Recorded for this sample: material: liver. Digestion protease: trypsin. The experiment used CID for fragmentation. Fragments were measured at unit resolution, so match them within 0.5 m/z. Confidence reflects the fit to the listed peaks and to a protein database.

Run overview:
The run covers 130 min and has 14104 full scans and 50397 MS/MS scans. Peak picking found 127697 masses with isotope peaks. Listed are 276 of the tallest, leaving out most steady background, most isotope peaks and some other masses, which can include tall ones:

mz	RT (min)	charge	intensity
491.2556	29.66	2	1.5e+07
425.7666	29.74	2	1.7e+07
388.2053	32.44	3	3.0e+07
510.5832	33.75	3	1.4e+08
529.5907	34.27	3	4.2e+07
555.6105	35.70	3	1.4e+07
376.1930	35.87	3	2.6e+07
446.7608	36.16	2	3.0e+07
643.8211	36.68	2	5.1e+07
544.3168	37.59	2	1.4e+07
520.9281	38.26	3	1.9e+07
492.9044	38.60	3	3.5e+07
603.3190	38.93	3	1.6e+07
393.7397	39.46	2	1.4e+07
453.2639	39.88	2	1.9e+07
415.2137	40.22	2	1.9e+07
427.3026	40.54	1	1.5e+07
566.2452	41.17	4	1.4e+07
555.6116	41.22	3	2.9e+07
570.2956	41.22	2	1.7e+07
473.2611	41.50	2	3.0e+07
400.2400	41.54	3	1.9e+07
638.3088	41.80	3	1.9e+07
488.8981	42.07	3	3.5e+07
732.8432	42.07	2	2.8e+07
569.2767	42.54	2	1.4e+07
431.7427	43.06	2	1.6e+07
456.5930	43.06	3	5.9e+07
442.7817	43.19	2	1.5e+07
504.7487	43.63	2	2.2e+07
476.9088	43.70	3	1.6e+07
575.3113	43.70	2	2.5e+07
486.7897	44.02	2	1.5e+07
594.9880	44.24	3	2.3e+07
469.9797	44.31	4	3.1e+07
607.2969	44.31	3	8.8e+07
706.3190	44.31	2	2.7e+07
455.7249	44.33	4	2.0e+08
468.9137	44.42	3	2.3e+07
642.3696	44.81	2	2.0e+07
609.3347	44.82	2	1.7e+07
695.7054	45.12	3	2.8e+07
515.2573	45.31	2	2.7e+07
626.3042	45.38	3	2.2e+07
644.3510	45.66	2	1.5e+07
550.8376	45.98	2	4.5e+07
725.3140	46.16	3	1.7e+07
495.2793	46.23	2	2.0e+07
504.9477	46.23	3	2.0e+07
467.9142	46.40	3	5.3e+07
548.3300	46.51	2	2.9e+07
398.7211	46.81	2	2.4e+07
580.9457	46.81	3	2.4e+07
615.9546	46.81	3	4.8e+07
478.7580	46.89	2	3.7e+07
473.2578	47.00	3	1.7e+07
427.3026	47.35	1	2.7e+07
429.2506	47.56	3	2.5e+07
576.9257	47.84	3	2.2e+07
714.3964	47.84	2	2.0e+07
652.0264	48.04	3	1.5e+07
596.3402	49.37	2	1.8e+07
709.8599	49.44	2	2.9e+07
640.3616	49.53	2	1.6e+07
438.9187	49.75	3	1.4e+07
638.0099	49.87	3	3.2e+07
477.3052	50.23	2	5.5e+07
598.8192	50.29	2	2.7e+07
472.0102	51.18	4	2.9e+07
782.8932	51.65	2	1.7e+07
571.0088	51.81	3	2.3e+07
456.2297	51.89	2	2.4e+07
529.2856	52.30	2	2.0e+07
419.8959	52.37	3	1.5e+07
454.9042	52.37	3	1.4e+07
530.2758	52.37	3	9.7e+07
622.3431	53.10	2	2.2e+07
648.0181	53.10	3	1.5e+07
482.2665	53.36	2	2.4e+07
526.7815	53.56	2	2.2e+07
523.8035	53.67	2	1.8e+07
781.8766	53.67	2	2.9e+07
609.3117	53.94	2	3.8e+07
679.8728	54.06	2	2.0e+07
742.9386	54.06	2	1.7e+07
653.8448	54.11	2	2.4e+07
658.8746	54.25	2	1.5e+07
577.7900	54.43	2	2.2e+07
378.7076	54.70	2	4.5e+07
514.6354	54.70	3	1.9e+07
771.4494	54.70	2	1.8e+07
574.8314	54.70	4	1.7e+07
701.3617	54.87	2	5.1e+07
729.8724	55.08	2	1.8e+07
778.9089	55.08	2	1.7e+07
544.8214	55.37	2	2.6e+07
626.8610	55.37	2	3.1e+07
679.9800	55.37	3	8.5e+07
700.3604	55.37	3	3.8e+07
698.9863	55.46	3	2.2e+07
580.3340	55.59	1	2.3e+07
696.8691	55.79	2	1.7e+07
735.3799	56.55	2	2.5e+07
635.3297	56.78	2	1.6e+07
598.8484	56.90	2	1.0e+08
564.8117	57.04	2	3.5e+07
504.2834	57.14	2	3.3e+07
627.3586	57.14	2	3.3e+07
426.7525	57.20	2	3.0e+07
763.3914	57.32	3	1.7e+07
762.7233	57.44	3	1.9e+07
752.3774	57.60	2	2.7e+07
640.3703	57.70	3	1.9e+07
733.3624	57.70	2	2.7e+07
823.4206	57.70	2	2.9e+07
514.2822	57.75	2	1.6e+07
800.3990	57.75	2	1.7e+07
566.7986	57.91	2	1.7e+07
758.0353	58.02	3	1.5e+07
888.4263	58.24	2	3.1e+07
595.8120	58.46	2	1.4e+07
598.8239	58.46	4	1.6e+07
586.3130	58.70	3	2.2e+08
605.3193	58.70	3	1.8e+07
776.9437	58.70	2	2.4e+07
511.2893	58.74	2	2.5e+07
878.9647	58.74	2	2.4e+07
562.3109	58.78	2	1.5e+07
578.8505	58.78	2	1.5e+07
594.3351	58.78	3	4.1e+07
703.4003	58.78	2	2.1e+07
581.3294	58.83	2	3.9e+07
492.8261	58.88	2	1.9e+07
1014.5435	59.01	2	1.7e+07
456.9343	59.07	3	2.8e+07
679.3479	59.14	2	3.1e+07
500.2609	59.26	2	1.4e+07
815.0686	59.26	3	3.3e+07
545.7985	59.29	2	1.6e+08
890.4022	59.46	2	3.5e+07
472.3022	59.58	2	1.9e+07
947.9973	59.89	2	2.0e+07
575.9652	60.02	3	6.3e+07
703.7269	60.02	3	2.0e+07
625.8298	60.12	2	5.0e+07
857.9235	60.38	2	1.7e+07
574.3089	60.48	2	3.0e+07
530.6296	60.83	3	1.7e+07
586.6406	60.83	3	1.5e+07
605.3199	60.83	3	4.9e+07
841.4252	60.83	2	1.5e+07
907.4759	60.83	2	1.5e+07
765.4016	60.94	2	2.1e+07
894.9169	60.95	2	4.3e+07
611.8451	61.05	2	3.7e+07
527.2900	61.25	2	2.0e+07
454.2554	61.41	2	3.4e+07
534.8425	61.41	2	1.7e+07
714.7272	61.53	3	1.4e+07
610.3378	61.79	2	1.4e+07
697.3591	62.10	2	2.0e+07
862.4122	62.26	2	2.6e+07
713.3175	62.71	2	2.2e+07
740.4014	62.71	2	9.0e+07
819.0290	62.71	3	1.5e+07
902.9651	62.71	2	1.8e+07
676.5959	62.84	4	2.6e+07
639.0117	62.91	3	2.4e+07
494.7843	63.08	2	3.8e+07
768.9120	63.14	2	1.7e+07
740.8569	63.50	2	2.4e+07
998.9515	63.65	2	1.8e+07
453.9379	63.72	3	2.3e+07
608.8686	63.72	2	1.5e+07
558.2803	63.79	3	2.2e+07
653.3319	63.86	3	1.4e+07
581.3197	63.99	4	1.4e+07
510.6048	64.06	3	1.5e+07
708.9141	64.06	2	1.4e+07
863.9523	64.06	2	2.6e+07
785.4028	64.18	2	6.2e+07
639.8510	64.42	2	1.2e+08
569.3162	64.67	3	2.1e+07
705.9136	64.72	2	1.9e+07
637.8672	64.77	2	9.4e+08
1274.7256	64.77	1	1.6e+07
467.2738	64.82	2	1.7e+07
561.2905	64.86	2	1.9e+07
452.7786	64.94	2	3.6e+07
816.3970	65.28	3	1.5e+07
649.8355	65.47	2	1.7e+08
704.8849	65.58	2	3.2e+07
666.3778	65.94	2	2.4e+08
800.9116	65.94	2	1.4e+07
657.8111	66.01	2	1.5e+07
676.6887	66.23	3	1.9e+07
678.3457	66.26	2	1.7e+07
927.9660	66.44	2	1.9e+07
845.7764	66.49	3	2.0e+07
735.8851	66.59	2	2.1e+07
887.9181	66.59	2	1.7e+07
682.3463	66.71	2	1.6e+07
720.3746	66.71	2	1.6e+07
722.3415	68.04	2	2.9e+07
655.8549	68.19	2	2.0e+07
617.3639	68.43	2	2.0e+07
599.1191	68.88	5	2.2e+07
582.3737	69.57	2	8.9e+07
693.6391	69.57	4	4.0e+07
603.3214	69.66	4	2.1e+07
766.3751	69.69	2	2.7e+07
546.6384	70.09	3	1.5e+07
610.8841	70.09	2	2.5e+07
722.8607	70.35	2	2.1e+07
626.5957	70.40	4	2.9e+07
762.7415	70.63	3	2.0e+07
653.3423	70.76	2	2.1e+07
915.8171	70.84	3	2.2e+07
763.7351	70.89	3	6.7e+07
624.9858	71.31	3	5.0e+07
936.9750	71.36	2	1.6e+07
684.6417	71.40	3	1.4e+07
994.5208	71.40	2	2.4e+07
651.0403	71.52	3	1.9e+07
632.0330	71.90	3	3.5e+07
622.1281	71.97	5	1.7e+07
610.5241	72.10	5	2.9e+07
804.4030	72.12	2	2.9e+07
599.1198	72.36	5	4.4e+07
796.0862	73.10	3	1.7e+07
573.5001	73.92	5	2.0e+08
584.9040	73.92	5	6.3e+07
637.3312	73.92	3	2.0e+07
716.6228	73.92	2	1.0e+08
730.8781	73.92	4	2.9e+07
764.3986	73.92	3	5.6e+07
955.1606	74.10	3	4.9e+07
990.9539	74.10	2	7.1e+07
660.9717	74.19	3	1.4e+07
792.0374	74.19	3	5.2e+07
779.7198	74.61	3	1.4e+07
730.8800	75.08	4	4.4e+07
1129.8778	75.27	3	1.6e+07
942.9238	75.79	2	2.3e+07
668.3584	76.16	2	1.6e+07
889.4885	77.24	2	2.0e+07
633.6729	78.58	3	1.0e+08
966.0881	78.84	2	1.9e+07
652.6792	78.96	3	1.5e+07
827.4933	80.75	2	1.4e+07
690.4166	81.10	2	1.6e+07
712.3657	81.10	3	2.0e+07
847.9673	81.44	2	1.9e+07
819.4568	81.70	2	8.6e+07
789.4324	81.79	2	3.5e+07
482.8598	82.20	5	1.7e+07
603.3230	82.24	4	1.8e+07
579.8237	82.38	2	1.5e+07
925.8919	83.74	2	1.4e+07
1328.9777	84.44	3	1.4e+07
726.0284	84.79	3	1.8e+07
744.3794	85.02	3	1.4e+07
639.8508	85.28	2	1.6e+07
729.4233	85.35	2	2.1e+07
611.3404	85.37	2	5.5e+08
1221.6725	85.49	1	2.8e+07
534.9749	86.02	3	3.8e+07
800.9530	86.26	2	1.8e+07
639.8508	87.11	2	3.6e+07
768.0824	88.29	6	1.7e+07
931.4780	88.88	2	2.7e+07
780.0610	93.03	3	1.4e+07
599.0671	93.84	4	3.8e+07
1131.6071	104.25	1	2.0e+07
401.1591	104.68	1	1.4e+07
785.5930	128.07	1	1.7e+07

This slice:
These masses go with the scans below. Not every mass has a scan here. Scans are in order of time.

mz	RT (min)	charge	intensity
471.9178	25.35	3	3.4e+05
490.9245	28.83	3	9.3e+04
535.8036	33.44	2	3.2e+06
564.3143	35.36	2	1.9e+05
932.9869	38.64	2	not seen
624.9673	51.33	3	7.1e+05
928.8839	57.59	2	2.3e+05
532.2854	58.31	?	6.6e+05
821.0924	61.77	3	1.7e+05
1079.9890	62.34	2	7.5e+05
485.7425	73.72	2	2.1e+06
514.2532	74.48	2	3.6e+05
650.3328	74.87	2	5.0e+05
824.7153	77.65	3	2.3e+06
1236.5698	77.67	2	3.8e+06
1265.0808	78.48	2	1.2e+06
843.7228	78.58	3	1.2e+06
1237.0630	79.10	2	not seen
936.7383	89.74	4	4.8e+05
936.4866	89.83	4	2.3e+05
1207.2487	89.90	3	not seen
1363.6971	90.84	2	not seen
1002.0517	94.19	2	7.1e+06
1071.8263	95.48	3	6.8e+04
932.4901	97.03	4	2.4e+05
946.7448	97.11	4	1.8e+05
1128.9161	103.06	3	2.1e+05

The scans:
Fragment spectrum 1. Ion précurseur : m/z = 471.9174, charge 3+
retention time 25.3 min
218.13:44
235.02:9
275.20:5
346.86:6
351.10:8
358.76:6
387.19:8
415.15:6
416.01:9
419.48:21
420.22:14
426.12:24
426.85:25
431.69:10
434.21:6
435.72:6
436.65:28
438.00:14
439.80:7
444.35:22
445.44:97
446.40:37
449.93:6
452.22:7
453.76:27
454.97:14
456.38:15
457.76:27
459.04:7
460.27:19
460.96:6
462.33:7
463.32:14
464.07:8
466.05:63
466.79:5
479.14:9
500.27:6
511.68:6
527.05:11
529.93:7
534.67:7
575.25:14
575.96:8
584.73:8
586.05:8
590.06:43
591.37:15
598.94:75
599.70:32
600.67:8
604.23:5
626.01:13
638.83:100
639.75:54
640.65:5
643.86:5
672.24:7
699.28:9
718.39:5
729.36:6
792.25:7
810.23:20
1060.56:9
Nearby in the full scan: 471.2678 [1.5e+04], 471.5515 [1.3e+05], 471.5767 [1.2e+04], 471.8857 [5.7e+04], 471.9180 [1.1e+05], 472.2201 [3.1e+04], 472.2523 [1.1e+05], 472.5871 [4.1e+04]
Peak annotations:
218.13 y(2) +AK
604.23 y(5) +KEE
444.35 y(8)++ +VAI
638.83 y(11)++ +PYE
235.02 b(2) +HP
527.05 b(4) +YE
810.23 b(7) +VAI
598.94 b(10)++ +KEE
590.06 b(10)-H2O++ or y(10)++
466.05 p-H2O+++
Hits:
1. HPYEVAIKEEAK | 0.99

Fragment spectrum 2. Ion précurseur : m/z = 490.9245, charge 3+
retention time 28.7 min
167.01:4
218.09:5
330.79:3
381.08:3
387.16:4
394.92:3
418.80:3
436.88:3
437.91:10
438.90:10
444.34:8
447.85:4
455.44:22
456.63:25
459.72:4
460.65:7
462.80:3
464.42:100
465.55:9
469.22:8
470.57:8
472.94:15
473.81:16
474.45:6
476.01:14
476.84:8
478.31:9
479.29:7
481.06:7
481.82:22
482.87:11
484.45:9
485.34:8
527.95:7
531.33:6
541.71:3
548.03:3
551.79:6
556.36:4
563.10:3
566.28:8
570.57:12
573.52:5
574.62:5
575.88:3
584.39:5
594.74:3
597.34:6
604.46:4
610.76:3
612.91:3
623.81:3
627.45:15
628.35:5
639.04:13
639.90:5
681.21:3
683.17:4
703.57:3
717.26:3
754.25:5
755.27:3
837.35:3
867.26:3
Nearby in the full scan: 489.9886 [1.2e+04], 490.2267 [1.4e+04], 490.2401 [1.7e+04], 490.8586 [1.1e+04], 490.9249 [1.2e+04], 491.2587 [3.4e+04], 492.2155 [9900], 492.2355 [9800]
Compared with scan 1, this peptide measures about 57.02 Da heavier. The peaks in common include scan 1's y(2), y(5), y(8)++ and y(11)++. Shifted by that mass, divided by the ion's charge: scan 1's b(4) to 584.39, b(10)++ to 627.45.
Peak annotations:
218.09 y(2) +AK
476.01 y(4) +EE
604.46 y(5) +K
394.92 y(7)++ +AI
444.34 y(8)++ +V
639.04 y(11)++ +PYE
455.44 b(3) +[Carbamidomethyl]-HPY
584.39 b(4) +E
683.17 b(5) +V
754.25 b(6) +A
627.45 b(10)++
566.28 b(4)-H2O
755.27 b(6) 13C
Hits:
1. [Carbamidomethyl]-HPYEVAIKEEAK | 0.80
2. H[Carbamidomethyl]PYEVAIKEEAK | 0.05
Too few site-determining ions to place the modification firmly.

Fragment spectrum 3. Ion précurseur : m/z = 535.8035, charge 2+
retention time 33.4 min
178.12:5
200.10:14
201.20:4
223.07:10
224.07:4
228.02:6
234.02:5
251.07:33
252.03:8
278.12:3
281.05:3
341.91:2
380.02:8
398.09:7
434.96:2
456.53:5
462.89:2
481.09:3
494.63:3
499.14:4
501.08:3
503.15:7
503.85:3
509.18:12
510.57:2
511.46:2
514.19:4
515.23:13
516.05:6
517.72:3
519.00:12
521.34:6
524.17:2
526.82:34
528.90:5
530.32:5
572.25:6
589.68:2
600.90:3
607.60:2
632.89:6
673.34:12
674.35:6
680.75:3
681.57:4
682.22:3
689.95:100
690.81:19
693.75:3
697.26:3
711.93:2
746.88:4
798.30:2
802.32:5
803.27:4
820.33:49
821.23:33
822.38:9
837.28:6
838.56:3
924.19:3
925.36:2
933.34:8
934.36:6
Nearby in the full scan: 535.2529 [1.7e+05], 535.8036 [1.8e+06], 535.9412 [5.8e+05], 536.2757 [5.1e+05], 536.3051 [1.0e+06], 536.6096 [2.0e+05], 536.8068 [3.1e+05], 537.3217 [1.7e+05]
Peak annotations:
234.02 y(2) +SK
515.23 y(5) +PAL
572.25 y(6) +G
673.34 y(7) +T
820.33 y(8) +F
933.34 y(9) +L
251.07 b(2) +HL
398.09 b(3) +F
499.14 b(4) +T
837.28 b(8)
802.32 y(8)-H2O
380.02 b(3)-H2O
481.09 b(4)-H2O
223.07 a(2)
526.82 p-H2O++
516.05 y(5) 13C
674.35 y(7) 13C
821.23 y(8) 13C
934.36 y(9) 13C
Hits:
1. HLFTGPALSK | 0.99

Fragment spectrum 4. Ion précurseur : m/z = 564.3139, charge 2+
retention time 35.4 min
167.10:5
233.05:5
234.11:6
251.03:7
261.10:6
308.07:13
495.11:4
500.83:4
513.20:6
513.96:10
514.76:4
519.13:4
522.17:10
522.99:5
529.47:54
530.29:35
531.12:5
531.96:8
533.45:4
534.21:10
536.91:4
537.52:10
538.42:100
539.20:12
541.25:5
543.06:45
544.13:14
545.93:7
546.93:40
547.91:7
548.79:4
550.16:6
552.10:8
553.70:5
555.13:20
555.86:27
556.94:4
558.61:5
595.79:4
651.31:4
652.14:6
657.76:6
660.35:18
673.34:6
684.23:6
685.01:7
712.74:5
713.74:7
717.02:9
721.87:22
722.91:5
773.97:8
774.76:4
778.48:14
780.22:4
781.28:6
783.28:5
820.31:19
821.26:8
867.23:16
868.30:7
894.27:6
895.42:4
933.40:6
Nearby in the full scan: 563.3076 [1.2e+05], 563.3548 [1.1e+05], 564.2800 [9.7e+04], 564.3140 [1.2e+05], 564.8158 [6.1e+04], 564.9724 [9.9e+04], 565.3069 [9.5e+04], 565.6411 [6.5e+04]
Against scan 3, the neutral mass is about 57.02 Da heavier. Recurring here: that scan's y(2), y(7), y(8) and y(9). Shifted by that mass: scan 3's b(2) to 308.07, b(8) to 894.27.
Peak annotations:
234.11 y(2) +SK
673.34 y(7)
820.31 y(8) +F
933.40 y(9) +L
308.07 b(2) +[Carbamidomethyl]-HL
781.28 b(7)
894.27 b(8) +L
167.10 a(1)
821.26 y(8) 13C
895.42 b(8) 13C
Hits:
1. [Carbamidomethyl]-HLFTGPALSK | 0.75
2. H[Carbamidomethyl]LFTGPALSK | 0.10
Too few site-determining ions to place the modification firmly.

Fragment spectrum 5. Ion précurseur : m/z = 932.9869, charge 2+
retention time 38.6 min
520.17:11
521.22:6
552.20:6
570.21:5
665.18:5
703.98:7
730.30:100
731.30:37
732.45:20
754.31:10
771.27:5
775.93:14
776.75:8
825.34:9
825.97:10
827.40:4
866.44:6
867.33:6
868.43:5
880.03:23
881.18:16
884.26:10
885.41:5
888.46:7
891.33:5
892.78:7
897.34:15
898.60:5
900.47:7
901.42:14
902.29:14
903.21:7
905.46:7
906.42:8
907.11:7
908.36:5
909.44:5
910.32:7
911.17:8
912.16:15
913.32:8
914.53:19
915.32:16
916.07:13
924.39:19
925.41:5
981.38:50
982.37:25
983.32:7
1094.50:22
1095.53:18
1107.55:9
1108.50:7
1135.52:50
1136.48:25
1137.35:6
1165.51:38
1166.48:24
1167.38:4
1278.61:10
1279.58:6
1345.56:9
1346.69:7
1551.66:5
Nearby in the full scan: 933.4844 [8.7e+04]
Peak annotations:
520.17 y(6)
730.30 y(8) +PL
981.38 y(10) +GH[Carbamidomethyl]
1094.50 y(11) +L
1165.51 y(12) +A
1278.61 y(13) +I
703.98 y(15)++ +GA
775.93 y(17)++ +SG
825.34 y(18)++ +V
771.27 b(9)
1135.52 b(12) +LGH[Carbamidomethyl]
1345.56 b(14) +PL
906.42 y(9)-H2O
570.21 b(7)-NH3
754.31 b(9)-NH3
866.44 b(10)-H2O
1107.55 a(12)
731.30 y(8) 13C
982.37 y(10) 13C
1095.53 y(11) 13C
1136.48 b(12) 13C
1166.48 y(12) 13C
1279.58 y(13) 13C
1346.69 b(14) 13C
Hits:
1. TNVSGGAIALGH[Carbamidomethyl]PLGGSGSR | 0.75

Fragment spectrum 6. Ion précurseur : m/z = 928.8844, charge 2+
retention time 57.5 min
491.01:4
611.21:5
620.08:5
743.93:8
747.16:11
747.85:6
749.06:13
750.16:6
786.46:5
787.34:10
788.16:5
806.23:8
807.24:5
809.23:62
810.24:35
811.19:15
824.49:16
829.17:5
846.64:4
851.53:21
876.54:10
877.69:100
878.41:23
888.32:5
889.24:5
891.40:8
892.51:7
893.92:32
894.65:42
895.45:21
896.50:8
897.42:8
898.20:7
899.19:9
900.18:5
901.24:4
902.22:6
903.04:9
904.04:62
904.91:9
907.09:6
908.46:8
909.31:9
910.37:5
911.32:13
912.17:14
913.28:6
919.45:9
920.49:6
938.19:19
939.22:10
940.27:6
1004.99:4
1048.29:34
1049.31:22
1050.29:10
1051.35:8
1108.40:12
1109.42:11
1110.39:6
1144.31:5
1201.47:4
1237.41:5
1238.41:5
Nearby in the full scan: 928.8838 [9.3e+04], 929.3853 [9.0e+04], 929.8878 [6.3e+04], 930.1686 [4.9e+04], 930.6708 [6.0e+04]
Peak annotations:
611.21 y(4)
809.23 y(6) +PT
938.19 y(7) +E
1051.35 y(8) +L
1108.40 y(9) +G
1237.41 y(10) +E
491.01 b(3) +[Carbamidomethyl]-C[Carbamidomethyl]C[Carbamidomethyl]L
620.08 b(4) +E
749.06 b(5) +E
806.23 b(6) +G
1048.29 b(8) +LE
750.16 b(5) 13C
807.24 b(6) 13C
810.24 y(6) 13C
939.22 y(7) 13C
1049.31 b(8) 13C
1238.41 y(10) 13C
Hits:
1. [Carbamidomethyl]-C[Carbamidomethyl]C[Carbamidomethyl]LEEGLEPTC[Carbamidomethyl]FER | 0.70

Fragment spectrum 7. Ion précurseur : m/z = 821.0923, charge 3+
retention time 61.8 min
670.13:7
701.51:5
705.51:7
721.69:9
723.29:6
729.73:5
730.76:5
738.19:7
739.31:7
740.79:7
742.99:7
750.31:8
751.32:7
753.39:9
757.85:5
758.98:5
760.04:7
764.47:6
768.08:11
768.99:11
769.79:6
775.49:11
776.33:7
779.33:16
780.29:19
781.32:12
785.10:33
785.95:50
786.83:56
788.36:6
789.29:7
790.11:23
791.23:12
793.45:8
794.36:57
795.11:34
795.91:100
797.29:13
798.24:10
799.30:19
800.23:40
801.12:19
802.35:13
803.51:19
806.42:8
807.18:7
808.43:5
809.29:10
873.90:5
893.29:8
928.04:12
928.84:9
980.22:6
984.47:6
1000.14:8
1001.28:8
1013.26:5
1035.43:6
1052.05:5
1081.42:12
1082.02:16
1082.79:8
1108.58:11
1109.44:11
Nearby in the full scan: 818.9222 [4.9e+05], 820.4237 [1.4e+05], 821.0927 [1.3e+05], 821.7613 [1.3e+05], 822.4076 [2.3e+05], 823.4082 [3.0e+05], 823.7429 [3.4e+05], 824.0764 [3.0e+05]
Peak annotations:
723.29 y(6)
780.29 y(7) +G
1000.14 y(18)++
1082.02 y(19)++ +Y
739.31 b(5)
785.10 b(13)++
1108.58 b(19)++
781.32 y(7) 13C
Hits:
1. [Carbamidomethyl]-LEYFEERPFAAASIGQVHLAR | 0.45
2. LE[Carbamidomethyl]YFEERPFAAASIGQVHLAR | 0.10
Too few site-determining ions to place the modification firmly.

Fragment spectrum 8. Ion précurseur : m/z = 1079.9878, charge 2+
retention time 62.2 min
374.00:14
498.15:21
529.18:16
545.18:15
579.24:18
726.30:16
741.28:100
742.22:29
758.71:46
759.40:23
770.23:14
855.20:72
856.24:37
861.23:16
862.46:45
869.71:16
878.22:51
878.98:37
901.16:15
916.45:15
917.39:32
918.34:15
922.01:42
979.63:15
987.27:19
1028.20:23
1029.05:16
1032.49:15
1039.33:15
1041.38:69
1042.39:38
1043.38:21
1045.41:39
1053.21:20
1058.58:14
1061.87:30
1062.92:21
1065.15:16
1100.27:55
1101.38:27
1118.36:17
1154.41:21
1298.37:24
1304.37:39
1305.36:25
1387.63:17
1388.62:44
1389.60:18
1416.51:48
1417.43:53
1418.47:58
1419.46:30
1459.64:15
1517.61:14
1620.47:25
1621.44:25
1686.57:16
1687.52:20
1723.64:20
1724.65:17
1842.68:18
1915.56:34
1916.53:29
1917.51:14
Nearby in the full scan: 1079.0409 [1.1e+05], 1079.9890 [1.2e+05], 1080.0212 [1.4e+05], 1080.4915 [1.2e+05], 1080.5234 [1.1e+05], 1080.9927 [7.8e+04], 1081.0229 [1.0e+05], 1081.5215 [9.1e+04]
Peak annotations:
529.18 y(5)
741.28 y(7) +PD
855.20 y(8) +N
1041.38 y(9) +W
1154.41 y(10) +I
1298.37 y(12) +GS
1686.57 y(16)
1842.68 y(18) +GV
922.01 y(18)++
374.00 b(3) +[Carbamidomethyl]-C[Carbamidomethyl]VG
861.23 b(8)
1118.36 b(11) +GSI
1304.37 b(12) +W
1418.47 b(13) +N
1687.52 b(16) +PDG
1915.56 b(18) +ID
901.16 b(9)-NH3
987.27 b(10)-H2O
1100.27 b(11)-H2O
742.22 y(7) 13C
856.24 y(8) 13C
1042.39 y(9) 13C
1101.38 b(11)-H2O 13C
1305.36 b(12) 13C
1419.46 b(13) 13C
1916.53 b(18) 13C
Hits:
1. [Carbamidomethyl]-C[Carbamidomethyl]VGVGESDGSIWNPDGIDPK | 0.70

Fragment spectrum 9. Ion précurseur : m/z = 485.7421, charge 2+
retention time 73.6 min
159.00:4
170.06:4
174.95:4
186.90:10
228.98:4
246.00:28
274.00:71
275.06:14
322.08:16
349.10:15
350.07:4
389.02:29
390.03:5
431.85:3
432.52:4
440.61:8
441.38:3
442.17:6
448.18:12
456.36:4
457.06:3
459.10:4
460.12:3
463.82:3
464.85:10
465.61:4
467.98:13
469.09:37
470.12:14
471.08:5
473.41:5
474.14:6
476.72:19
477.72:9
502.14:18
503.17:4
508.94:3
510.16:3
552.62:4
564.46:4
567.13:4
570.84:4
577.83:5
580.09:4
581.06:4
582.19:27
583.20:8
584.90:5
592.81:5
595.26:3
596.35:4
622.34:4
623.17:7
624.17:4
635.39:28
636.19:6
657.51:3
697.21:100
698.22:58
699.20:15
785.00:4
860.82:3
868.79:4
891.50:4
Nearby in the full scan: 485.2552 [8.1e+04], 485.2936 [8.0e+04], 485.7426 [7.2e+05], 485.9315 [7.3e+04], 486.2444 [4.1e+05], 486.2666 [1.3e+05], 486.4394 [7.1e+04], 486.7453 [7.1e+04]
Peak annotations:
174.95 y(1) +R
322.08 y(2) +F
469.09 y(3) +F
582.19 y(4) +I
697.21 y(5) +D
349.10 y(5)++
274.00 b(2) +SW
389.02 b(3) +D
502.14 b(4) +I
246.00 a(2)
474.14 a(4)
476.72 p-H2O++
159.00 W immonium
390.03 b(3) 13C
470.12 y(3) 13C
503.17 b(4) 13C
583.20 y(4) 13C
698.22 y(5) 13C
Hits:
1. SWDIFFR | 0.99

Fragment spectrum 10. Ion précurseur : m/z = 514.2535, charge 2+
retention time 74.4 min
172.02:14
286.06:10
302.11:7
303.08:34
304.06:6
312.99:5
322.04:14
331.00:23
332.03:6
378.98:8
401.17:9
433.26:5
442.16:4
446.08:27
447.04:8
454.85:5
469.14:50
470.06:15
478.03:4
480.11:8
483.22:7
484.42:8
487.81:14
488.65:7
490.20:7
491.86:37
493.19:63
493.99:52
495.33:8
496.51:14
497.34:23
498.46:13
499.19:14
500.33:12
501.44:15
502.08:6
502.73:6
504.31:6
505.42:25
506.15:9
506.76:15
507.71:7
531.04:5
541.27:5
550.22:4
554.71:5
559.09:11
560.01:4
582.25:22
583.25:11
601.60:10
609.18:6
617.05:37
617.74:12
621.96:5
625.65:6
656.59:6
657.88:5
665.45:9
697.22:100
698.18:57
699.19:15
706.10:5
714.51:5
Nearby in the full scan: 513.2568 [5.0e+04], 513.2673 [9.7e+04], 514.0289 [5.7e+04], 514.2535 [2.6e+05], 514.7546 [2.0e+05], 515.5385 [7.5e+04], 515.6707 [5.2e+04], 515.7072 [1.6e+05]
Compared with scan 9, this peptide measures about 57.02 Da heavier. Shared peaks include that scan's y(2), y(3), y(4) and y(5). Moved by the same mass: scan 9's b(2) to 331.00, b(3) to 446.08, b(4) to 559.09.
Peak annotations:
322.04 y(2) +FR
469.14 y(3) +F
582.25 y(4) +I
697.22 y(5) +D
442.16 y(6)++ +W
331.00 b(2) +[Carbamidomethyl]-SW
446.08 b(3) +D
559.09 b(4) +I
312.99 b(2)-H2O
303.08 a(2)
505.42 p-H2O++
447.04 b(3) 13C
470.06 y(3) 13C
560.01 b(4) 13C
583.25 y(4) 13C
698.18 y(5) 13C
Hits:
1. [Carbamidomethyl]-SWDIFFR | 0.80

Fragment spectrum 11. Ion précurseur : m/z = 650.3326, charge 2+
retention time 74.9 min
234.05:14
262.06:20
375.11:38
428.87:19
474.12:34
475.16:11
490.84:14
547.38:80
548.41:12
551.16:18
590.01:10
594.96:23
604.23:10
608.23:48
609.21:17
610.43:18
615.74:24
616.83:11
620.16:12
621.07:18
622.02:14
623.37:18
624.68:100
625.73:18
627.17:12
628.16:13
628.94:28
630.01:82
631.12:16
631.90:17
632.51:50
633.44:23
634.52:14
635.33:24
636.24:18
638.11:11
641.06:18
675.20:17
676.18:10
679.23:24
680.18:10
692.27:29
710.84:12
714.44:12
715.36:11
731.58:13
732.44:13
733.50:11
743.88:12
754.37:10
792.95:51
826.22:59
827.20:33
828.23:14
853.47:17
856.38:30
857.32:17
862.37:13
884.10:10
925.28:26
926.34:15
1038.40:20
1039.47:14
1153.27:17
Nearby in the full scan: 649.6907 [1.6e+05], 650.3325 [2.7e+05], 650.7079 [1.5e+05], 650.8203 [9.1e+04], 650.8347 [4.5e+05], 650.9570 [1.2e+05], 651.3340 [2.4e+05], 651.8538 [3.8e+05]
Peak annotations:
551.16 y(4)
608.23 y(5) +G
679.23 y(6) +A
826.22 y(7) +F
925.28 y(8) +V
1038.40 y(9) +L
262.06 b(2) +[Carbamidomethyl]-GF
375.11 b(3) +L
474.12 b(4) +V
692.27 b(6) +FA
234.05 a(2)
475.16 b(4) 13C
609.21 y(5) 13C
680.18 y(6) 13C
827.20 y(7) 13C
926.34 y(8) 13C
1039.47 y(9) 13C
Hits:
1. [Carbamidomethyl]-GFLVFAGC[Carbamidomethyl]LMK | 0.65

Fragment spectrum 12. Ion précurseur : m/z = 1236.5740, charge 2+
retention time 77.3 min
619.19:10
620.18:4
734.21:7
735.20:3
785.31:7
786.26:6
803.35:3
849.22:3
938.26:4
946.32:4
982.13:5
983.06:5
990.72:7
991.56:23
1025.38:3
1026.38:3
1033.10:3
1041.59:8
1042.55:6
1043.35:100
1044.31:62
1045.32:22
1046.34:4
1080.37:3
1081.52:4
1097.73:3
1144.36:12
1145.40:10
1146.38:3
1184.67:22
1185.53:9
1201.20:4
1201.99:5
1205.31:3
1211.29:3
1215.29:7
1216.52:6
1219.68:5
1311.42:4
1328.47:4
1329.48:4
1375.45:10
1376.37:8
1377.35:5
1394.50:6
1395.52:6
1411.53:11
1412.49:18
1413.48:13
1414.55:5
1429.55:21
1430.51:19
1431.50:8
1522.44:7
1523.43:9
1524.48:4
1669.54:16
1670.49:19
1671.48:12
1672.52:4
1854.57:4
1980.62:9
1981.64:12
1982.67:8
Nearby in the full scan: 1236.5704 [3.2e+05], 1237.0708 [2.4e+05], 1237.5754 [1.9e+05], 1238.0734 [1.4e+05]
Peak annotations:
619.19 y(5)
734.21 y(6) +D
849.22 y(7) +D
946.32 y(8) +P
1043.35 y(9) +P
1144.36 y(10) +T
1215.29 y(11) +A
1375.45 y(12) +C[Carbamidomethyl]
1522.44 y(13) +F
1669.54 y(14) +F
1980.62 y(17) +PTI
1041.59 y(18)++ +T
803.35 b(7)
1328.47 b(11)
1429.55 b(12) +T
1025.38 y(9)-H2O
785.31 b(7)-H2O
1080.37 b(9)-NH3
1311.42 b(11)-NH3
1411.53 b(12)-H2O
1412.49 b(12)-NH3
620.18 y(5) 13C
735.20 y(6) 13C
1044.31 y(9) 13C
1145.40 y(10) 13C
1376.37 y(12) 13C
1413.48 b(12)-NH3 13C
1430.51 b(12) 13C
1670.49 y(14) 13C
1981.64 y(17) 13C
Hits:
1. YNLTPTIFFC[Carbamidomethyl]ATPPDDGNLC[Carbamidomethyl]R | 0.99

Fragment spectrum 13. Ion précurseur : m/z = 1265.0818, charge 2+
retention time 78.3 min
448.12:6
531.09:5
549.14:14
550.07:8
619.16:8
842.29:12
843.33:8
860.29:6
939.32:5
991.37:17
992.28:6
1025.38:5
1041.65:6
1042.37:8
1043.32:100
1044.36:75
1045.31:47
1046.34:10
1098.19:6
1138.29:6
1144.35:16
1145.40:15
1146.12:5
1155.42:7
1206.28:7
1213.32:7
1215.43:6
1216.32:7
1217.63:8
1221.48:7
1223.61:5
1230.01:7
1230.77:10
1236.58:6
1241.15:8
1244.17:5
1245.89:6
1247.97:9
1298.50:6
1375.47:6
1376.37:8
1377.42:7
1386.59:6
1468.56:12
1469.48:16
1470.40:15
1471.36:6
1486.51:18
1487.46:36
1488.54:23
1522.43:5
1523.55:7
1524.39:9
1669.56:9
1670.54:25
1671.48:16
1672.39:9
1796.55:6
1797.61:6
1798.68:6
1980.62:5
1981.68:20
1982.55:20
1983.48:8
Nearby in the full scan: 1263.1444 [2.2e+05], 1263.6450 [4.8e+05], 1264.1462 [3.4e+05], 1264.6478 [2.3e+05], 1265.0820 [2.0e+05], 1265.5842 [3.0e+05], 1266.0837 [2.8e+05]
Compared with scan 12, the neutral mass is about 57.02 Da heavier. Shared peaks include that scan's y(5), y(9), y(10), y(11), y(12), y(13), y(14) and y(17). Shifted by that mass: that scan's b(7) to 860.29, b(12) to 1486.51.
Peak annotations:
619.16 y(5)
1043.32 y(9)
1144.35 y(10) +T
1215.43 y(11) +A
1375.47 y(12) +C[Carbamidomethyl]
1522.43 y(13) +F
1669.56 y(14) +F
1980.62 y(17) +PTI
991.37 y(17)++
1155.42 y(20)++ +NLT
549.14 b(4)
860.29 b(7) +PTI
1486.51 b(12)
1025.38 y(9)-H2O
531.09 b(4)-H2O
842.29 b(7)-H2O
1468.56 b(12)-H2O
1469.48 b(12)-NH3
1044.36 y(9) 13C
1470.40 b(12)-NH3 13C
Hits:
1. [Carbamidomethyl]-YNLTPTIFFC[Carbamidomethyl]ATPPDDGNLC[Carbamidomethyl]R | 0.85

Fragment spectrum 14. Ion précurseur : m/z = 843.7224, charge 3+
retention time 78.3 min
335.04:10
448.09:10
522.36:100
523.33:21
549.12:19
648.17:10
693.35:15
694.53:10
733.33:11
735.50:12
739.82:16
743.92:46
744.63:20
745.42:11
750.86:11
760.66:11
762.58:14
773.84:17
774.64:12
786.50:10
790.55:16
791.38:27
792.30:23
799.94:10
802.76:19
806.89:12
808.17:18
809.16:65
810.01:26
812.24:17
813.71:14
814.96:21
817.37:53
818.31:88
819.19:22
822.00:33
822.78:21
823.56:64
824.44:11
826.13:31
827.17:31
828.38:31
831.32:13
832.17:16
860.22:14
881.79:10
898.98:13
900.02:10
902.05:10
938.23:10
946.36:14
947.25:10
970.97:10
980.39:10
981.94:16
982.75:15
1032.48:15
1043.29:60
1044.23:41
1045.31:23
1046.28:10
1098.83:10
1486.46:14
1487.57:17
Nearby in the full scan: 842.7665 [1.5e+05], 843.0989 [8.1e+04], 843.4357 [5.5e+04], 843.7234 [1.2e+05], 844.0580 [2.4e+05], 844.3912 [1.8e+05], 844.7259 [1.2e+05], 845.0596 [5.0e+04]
Peak annotations:
946.36 y(8)
1043.29 y(9) +P
522.36 y(9)++
549.12 b(4)
693.35 b(11)++
743.92 b(12)++ +T
831.32 y(7)-H2O
335.04 b(2) or y(2)
448.09 y(3) or b(3)
1032.48 b(18)-H2O++ or y(18)-H2O++
947.25 y(8) 13C
1044.23 y(9) 13C
Hits:
1. [Carbamidomethyl]-YNLTPTIFFC[Carbamidomethyl]ATPPDDGNLC[Carbamidomethyl]R | 0.30

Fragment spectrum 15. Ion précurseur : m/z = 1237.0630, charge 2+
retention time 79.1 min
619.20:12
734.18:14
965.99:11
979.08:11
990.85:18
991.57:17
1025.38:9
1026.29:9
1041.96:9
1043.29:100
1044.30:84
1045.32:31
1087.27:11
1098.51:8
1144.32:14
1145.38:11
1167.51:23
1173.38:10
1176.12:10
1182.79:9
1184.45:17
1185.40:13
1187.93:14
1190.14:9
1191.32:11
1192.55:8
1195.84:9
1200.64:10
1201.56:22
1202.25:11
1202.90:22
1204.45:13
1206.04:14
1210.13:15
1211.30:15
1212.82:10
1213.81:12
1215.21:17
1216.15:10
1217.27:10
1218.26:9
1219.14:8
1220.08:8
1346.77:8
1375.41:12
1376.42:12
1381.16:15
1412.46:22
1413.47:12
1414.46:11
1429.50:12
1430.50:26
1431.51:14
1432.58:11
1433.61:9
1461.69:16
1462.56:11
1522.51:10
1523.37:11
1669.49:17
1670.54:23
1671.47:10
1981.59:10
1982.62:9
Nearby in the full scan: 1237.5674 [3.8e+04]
Compared with scan 12, the neutral mass is about 0.98 Da heavier. Recurring here: scan 12's y(5), y(6), y(9), y(10), y(12), y(13) and y(14).
Peak annotations:
619.20 y(5)
734.18 y(6) +D
1043.29 y(9) +PPD
1144.32 y(10) +T
1375.41 y(12) +C[Carbamidomethyl]A
1522.51 y(13) +F
1669.49 y(14) +F
990.85 y(17)++ +PTI
1430.50 b(12)
1026.29 y(9)-NH3
1412.46 b(12)-H2O
1044.30 y(9) 13C
1145.38 y(10) 13C
1376.42 y(12) 13C
1431.51 b(12) 13C
1523.37 y(13) 13C
Hits:
1. YN[Deamidated]LTPTIFFC[Carbamidomethyl]ATPPDDGNLC[Carbamidomethyl]R | 0.55

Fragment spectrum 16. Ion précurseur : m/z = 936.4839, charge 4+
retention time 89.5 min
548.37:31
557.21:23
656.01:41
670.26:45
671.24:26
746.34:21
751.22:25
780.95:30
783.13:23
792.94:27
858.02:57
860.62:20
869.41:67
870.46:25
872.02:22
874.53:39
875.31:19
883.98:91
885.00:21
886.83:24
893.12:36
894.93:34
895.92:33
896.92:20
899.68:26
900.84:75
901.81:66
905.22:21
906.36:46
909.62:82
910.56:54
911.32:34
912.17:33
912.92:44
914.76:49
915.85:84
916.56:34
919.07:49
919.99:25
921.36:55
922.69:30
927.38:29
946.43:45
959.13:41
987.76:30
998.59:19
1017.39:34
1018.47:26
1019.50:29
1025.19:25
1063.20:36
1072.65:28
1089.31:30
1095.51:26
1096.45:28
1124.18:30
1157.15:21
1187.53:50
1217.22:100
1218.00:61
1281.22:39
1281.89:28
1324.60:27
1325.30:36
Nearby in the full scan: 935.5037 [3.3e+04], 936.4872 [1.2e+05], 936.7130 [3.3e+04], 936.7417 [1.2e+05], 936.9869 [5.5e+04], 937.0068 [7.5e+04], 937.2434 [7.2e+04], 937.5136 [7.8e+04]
Peak annotations:
557.21 y(5)
670.26 y(6) +L
998.59 y(10)
1157.15 y(22)++
900.84 y(25)+++ +SLW
886.83 b(17)++
1124.18 b(21)++
1217.22 b(22)++ +W
1281.22 b(23)++ +K
1324.60 b(24)++ +S
987.76 b(28)+++
1063.20 b(30)+++ +LL
1095.51 y(11) or b(31)+++
Hits:
1. AAPGDRTM[Oxidation]LDSLWAAAQEFQAWKSPGASLLPVLTK | 0.85

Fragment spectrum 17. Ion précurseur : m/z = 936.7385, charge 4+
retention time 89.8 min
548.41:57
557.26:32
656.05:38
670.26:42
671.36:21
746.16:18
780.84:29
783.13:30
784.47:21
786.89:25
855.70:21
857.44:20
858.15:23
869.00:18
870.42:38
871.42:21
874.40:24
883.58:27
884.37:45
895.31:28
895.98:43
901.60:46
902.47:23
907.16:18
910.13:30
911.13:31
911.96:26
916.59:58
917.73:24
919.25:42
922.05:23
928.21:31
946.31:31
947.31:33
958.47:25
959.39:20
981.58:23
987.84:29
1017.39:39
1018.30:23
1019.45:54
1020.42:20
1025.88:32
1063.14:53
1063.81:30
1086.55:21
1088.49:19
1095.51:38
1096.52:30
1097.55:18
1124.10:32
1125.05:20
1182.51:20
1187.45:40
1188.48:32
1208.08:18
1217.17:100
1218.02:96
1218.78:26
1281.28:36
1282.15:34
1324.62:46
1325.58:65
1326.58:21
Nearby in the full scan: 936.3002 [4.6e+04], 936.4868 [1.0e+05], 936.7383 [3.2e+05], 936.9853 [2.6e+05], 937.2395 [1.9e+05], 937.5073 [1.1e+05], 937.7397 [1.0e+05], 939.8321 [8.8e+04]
Peak annotations:
557.26 y(5)
670.26 y(6) +L
870.42 y(8) +SL
1095.51 y(11) +PGA
548.41 y(11)++
1182.51 y(12) +S
784.47 y(15)++ +AWK
922.05 y(17)++ +FQ
1086.55 y(20)++ +AQE
786.89 b(15)++
1088.49 b(20)++
1124.10 b(21)++ +A
1217.17 b(22)++ +W
1281.28 b(23)++ +K
1324.62 b(24)++ +S
883.58 b(24)+++
958.47 b(27)+++ +PGA
1208.08 b(22)-H2O++
671.36 y(6) 13C
871.42 y(8) 13C
1096.52 y(11) 13C
Hits:
1. AAPGDRTM[Oxidation]LDSLWAAAQEFQAWKSPGASLLPVLTK as its M+1 isotope | 0.85

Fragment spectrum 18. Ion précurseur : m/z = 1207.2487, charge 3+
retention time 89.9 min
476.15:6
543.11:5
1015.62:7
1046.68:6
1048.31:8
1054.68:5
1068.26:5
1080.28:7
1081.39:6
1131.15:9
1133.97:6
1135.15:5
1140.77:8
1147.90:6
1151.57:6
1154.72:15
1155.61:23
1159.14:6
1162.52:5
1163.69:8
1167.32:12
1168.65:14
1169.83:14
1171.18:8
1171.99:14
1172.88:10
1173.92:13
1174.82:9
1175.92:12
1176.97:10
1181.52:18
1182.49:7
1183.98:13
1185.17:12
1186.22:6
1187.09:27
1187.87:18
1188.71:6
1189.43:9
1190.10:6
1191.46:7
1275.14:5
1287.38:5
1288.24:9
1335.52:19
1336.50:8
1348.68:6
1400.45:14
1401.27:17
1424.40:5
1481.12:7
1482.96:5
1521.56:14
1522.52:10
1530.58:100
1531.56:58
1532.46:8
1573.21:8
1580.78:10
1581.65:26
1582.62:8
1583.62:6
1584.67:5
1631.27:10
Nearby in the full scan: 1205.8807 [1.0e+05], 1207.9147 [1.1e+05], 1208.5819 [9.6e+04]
Peak annotations:
476.15 y(4)
1015.62 y(9)
1287.38 y(23)++
1400.45 y(25)++ +PE
1530.58 y(27)++ +PY
1580.78 y(28)++ +T
1167.32 b(20)++
1424.40 b(25)++
1573.21 b(28)++ +LAL
Hits:
1. SLC[Carbamidomethyl]VTPYPEPSEC[Carbamidomethyl]SWKDPEAEAALELALSITR | 0.70

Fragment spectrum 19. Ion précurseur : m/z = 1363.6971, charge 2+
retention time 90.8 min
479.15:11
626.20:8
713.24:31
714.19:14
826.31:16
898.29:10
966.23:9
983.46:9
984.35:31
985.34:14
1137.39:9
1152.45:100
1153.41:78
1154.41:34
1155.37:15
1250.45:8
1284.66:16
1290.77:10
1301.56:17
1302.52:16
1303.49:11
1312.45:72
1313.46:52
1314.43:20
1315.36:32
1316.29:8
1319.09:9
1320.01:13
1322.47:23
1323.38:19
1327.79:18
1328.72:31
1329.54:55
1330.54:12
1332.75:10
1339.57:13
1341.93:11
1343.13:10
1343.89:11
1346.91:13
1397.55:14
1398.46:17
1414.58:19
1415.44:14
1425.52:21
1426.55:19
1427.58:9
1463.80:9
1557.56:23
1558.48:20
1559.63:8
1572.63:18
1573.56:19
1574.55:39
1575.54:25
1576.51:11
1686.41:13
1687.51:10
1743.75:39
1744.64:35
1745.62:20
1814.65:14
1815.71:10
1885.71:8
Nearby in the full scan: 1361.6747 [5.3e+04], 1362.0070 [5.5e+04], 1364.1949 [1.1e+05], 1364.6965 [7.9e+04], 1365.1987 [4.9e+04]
Peak annotations:
479.15 y(4)
626.20 y(5) +F
713.24 y(6) +S
826.31 y(7) +L
984.35 y(9) +SA
1152.45 y(11) +PA
1312.45 y(12) +C[Carbamidomethyl]
1425.52 y(13) +L
1572.63 y(14) +F
1743.75 y(16) +GN
1814.65 y(17) +A
1885.71 y(18) +A
1250.45 y(23)++
983.46 b(9)
1301.56 b(12) +GNF
1414.58 b(13) +L
1574.55 b(14) +C[Carbamidomethyl]
1137.39 b(11)-NH3
1397.55 b(13)-NH3
1557.56 b(14)-NH3
714.19 y(6) 13C
985.34 y(9) 13C
1153.41 y(11) 13C
1302.52 b(12) 13C
1313.46 y(12) 13C
1415.44 b(13) 13C
1426.55 y(13) 13C
1558.48 b(14)-NH3 13C
1573.56 y(14) 13C
1575.54 b(14) 13C
1744.64 y(16) 13C
1815.71 y(17) 13C
Hits:
1. INILINC[Carbamidomethyl]AAGNFLC[Carbamidomethyl]PASALSFNAFK | 0.99

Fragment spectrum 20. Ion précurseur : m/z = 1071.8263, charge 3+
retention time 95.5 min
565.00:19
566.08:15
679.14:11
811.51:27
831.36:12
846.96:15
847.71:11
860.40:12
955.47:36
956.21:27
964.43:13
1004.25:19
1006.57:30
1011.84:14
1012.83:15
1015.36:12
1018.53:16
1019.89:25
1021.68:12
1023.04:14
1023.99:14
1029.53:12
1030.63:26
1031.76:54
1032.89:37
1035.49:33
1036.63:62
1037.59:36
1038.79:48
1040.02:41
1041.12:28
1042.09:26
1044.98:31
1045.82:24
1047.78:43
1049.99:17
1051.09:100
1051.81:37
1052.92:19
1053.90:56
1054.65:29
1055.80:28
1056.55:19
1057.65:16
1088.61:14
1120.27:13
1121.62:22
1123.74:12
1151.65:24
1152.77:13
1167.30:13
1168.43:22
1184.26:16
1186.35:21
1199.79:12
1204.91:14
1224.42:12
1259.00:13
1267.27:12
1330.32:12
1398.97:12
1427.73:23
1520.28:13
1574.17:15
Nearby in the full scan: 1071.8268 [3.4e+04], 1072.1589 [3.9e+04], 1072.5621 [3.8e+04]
Peak annotations:
1038.79 y(8)
1151.65 y(9) +I
811.51 y(13)++
846.96 y(14)++ +A
955.47 y(16)++ +GC[Carbamidomethyl]
1011.84 y(17)++ +L
1031.76 b(19)++
1088.61 b(20)++ +I
1168.43 b(21)++ +C[Carbamidomethyl]
1398.97 b(25)++
1520.28 b(27)++ +QD
860.40 y(7)-H2O
1023.04 b(19)-H2O++
1152.77 y(9) 13C
Hits:
1. TN[Deamidated]GSPC[Carbamidomethyl]DPTFILGC[Carbamidomethyl]APC[Carbamidomethyl]NVIC[Carbamidomethyl]SIIFQDR | 0.55
2. TNGSPC[Carbamidomethyl]DPTFILGC[Carbamidomethyl]APC[Carbamidomethyl]NVIC[Carbamidomethyl]SIIFQDR as its M+1 isotope | 0.20
A deamidated peptide is hard to tell from a heavier isotope of the unmodified one.

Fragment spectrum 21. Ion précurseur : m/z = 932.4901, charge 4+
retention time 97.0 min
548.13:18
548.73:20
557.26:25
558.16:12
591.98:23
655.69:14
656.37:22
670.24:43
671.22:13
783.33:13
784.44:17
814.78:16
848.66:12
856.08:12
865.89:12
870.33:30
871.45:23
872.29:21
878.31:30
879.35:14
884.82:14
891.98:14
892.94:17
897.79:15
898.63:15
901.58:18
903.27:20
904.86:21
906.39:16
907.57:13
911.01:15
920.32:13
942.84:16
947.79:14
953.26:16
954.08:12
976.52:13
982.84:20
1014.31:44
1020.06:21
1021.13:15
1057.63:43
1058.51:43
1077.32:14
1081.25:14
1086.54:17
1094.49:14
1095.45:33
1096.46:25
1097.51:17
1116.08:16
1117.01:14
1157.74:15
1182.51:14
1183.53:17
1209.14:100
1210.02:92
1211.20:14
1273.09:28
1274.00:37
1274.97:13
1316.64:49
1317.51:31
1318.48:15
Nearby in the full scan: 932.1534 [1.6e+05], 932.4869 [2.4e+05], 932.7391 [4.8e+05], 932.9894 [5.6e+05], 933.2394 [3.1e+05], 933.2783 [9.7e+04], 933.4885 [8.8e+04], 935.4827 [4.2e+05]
Compared with scan 16, the neutral mass is about 15.98 Da lighter. Recurring here: that scan's y(5) and y(6). Shifted by that mass, divided by the ion's charge: that scan's b(21)++ to 1116.08, b(22)++ to 1209.14, b(23)++ to 1273.09, b(24)++ to 1316.64, b(30)+++ to 1057.63.
Peak annotations:
557.26 y(5)
670.24 y(6) +L
783.33 y(7) +L
870.33 y(8) +S
1095.45 y(11) +PGA
1182.51 y(12) +S
784.44 y(15)++ +AWK
878.31 b(17)++
942.84 b(18)++ +E
1116.08 b(21)++ +FQA
1209.14 b(22)++ +W
1273.09 b(23)++ +K
1316.64 b(24)++ +S
1057.63 b(30)+++
558.16 y(5) 13C
671.22 y(6) 13C
1096.46 y(11) 13C
Hits:
1. AAPGDRTMLDSLWAAAQEFQAWKSPGASLLPVLTK | 0.90

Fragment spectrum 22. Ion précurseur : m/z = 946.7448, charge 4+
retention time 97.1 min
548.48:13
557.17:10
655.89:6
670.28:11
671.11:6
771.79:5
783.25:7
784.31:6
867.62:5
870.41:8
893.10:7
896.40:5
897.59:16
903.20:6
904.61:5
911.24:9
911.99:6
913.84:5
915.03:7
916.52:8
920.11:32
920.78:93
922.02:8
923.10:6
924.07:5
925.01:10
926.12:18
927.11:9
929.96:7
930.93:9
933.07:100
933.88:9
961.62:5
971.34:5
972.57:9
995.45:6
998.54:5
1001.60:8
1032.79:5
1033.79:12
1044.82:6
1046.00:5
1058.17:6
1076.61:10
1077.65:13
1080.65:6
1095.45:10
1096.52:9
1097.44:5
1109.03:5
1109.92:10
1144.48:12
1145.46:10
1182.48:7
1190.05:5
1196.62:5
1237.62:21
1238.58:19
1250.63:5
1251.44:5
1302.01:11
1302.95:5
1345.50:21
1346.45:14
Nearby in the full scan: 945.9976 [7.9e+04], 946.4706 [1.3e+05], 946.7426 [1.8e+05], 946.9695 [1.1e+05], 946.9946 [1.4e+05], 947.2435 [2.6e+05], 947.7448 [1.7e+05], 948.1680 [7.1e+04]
Peak annotations: nothing assigned
Hits: unassigned

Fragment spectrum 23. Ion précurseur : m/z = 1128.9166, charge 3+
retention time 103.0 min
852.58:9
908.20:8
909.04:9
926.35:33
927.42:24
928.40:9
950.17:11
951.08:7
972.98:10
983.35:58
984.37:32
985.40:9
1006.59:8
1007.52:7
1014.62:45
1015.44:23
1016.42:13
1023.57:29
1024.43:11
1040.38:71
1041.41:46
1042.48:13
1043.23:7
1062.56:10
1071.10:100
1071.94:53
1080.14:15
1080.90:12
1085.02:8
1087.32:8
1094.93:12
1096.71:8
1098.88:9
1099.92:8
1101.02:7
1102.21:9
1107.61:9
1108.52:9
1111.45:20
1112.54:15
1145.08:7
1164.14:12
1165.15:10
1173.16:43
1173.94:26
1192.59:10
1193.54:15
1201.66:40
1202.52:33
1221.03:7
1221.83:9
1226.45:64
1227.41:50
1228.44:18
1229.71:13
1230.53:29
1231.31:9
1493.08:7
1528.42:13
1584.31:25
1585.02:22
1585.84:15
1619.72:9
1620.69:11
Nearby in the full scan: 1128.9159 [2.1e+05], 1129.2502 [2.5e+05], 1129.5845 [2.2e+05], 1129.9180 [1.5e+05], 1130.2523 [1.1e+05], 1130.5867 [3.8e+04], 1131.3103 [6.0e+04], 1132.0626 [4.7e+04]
Peak annotations:
926.35 y(9)
983.35 y(10) +G
1040.38 y(11) +G
1226.45 y(12) +W
972.98 b(16)++
1023.57 b(17)++ +T
1080.14 b(18)++ +L
1173.16 b(19)++ +W
1201.66 b(20)++ +G
1584.31 b(28)++
1071.10 b(18)-H2O++
1164.14 b(19)-H2O++
1192.59 b(20)-H2O++
1221.03 b(21)-H2O++
927.42 y(9) 13C
984.37 y(10) 13C
1041.41 y(11) 13C
1227.41 y(12) 13C
Hits:
1. ELYIEEALQNERDVLETLWGGPANLEAIAK | 0.90

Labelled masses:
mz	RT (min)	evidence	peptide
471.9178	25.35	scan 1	HPYEVAIKEEAK
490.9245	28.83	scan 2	[Carbamidomethyl]-HPYEVAIKEEAK (site uncertain)
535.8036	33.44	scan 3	HLFTGPALSK
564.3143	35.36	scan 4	[Carbamidomethyl]-HLFTGPALSK (site uncertain)
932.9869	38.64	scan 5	TNVSGGAIALGH[Carbamidomethyl]PLGGSGSR (uncertain)
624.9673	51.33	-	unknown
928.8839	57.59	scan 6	[Carbamidomethyl]-C[Carbamidomethyl]C[Carbamidomethyl]LEEGLEPTC[Carbamidomethyl]FER (uncertain)
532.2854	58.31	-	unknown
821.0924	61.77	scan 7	[Carbamidomethyl]-LEYFEERPFAAASIGQVHLAR (only a guess)
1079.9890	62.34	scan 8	[Carbamidomethyl]-C[Carbamidomethyl]VGVGESDGSIWNPDGIDPK (uncertain)
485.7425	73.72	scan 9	SWDIFFR
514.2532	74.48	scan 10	[Carbamidomethyl]-SWDIFFR (uncertain)
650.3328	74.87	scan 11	[Carbamidomethyl]-GFLVFAGC[Carbamidomethyl]LMK (uncertain)
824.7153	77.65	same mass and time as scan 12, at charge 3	YNLTPTIFFC[Carbamidomethyl]ATPPDDGNLC[Carbamidomethyl]R
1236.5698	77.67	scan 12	YNLTPTIFFC[Carbamidomethyl]ATPPDDGNLC[Carbamidomethyl]R
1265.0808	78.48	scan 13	[Carbamidomethyl]-YNLTPTIFFC[Carbamidomethyl]ATPPDDGNLC[Carbamidomethyl]R
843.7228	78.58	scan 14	[Carbamidomethyl]-YNLTPTIFFC[Carbamidomethyl]ATPPDDGNLC[Carbamidomethyl]R (only a guess)
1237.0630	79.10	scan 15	YN[Deamidated]LTPTIFFC[Carbamidomethyl]ATPPDDGNLC[Carbamidomethyl]R (uncertain)
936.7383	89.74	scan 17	AAPGDRTM[Oxidation]LDSLWAAAQEFQAWKSPGASLLPVLTK as its M+1 isotope
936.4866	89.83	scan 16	AAPGDRTM[Oxidation]LDSLWAAAQEFQAWKSPGASLLPVLTK
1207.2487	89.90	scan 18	SLC[Carbamidomethyl]VTPYPEPSEC[Carbamidomethyl]SWKDPEAEAALELALSITR (uncertain)
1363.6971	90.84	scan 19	INILINC[Carbamidomethyl]AAGNFLC[Carbamidomethyl]PASALSFNAFK
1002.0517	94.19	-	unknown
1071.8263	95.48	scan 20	TN[Deamidated]GSPC[Carbamidomethyl]DPTFILGC[Carbamidomethyl]APC[Carbamidomethyl]NVIC[Carbamidomethyl]SIIFQDR (uncertain)
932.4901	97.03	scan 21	AAPGDRTMLDSLWAAAQEFQAWKSPGASLLPVLTK
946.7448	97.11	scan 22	unknown
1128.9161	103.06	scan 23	ELYIEEALQNERDVLETLWGGPANLEAIAK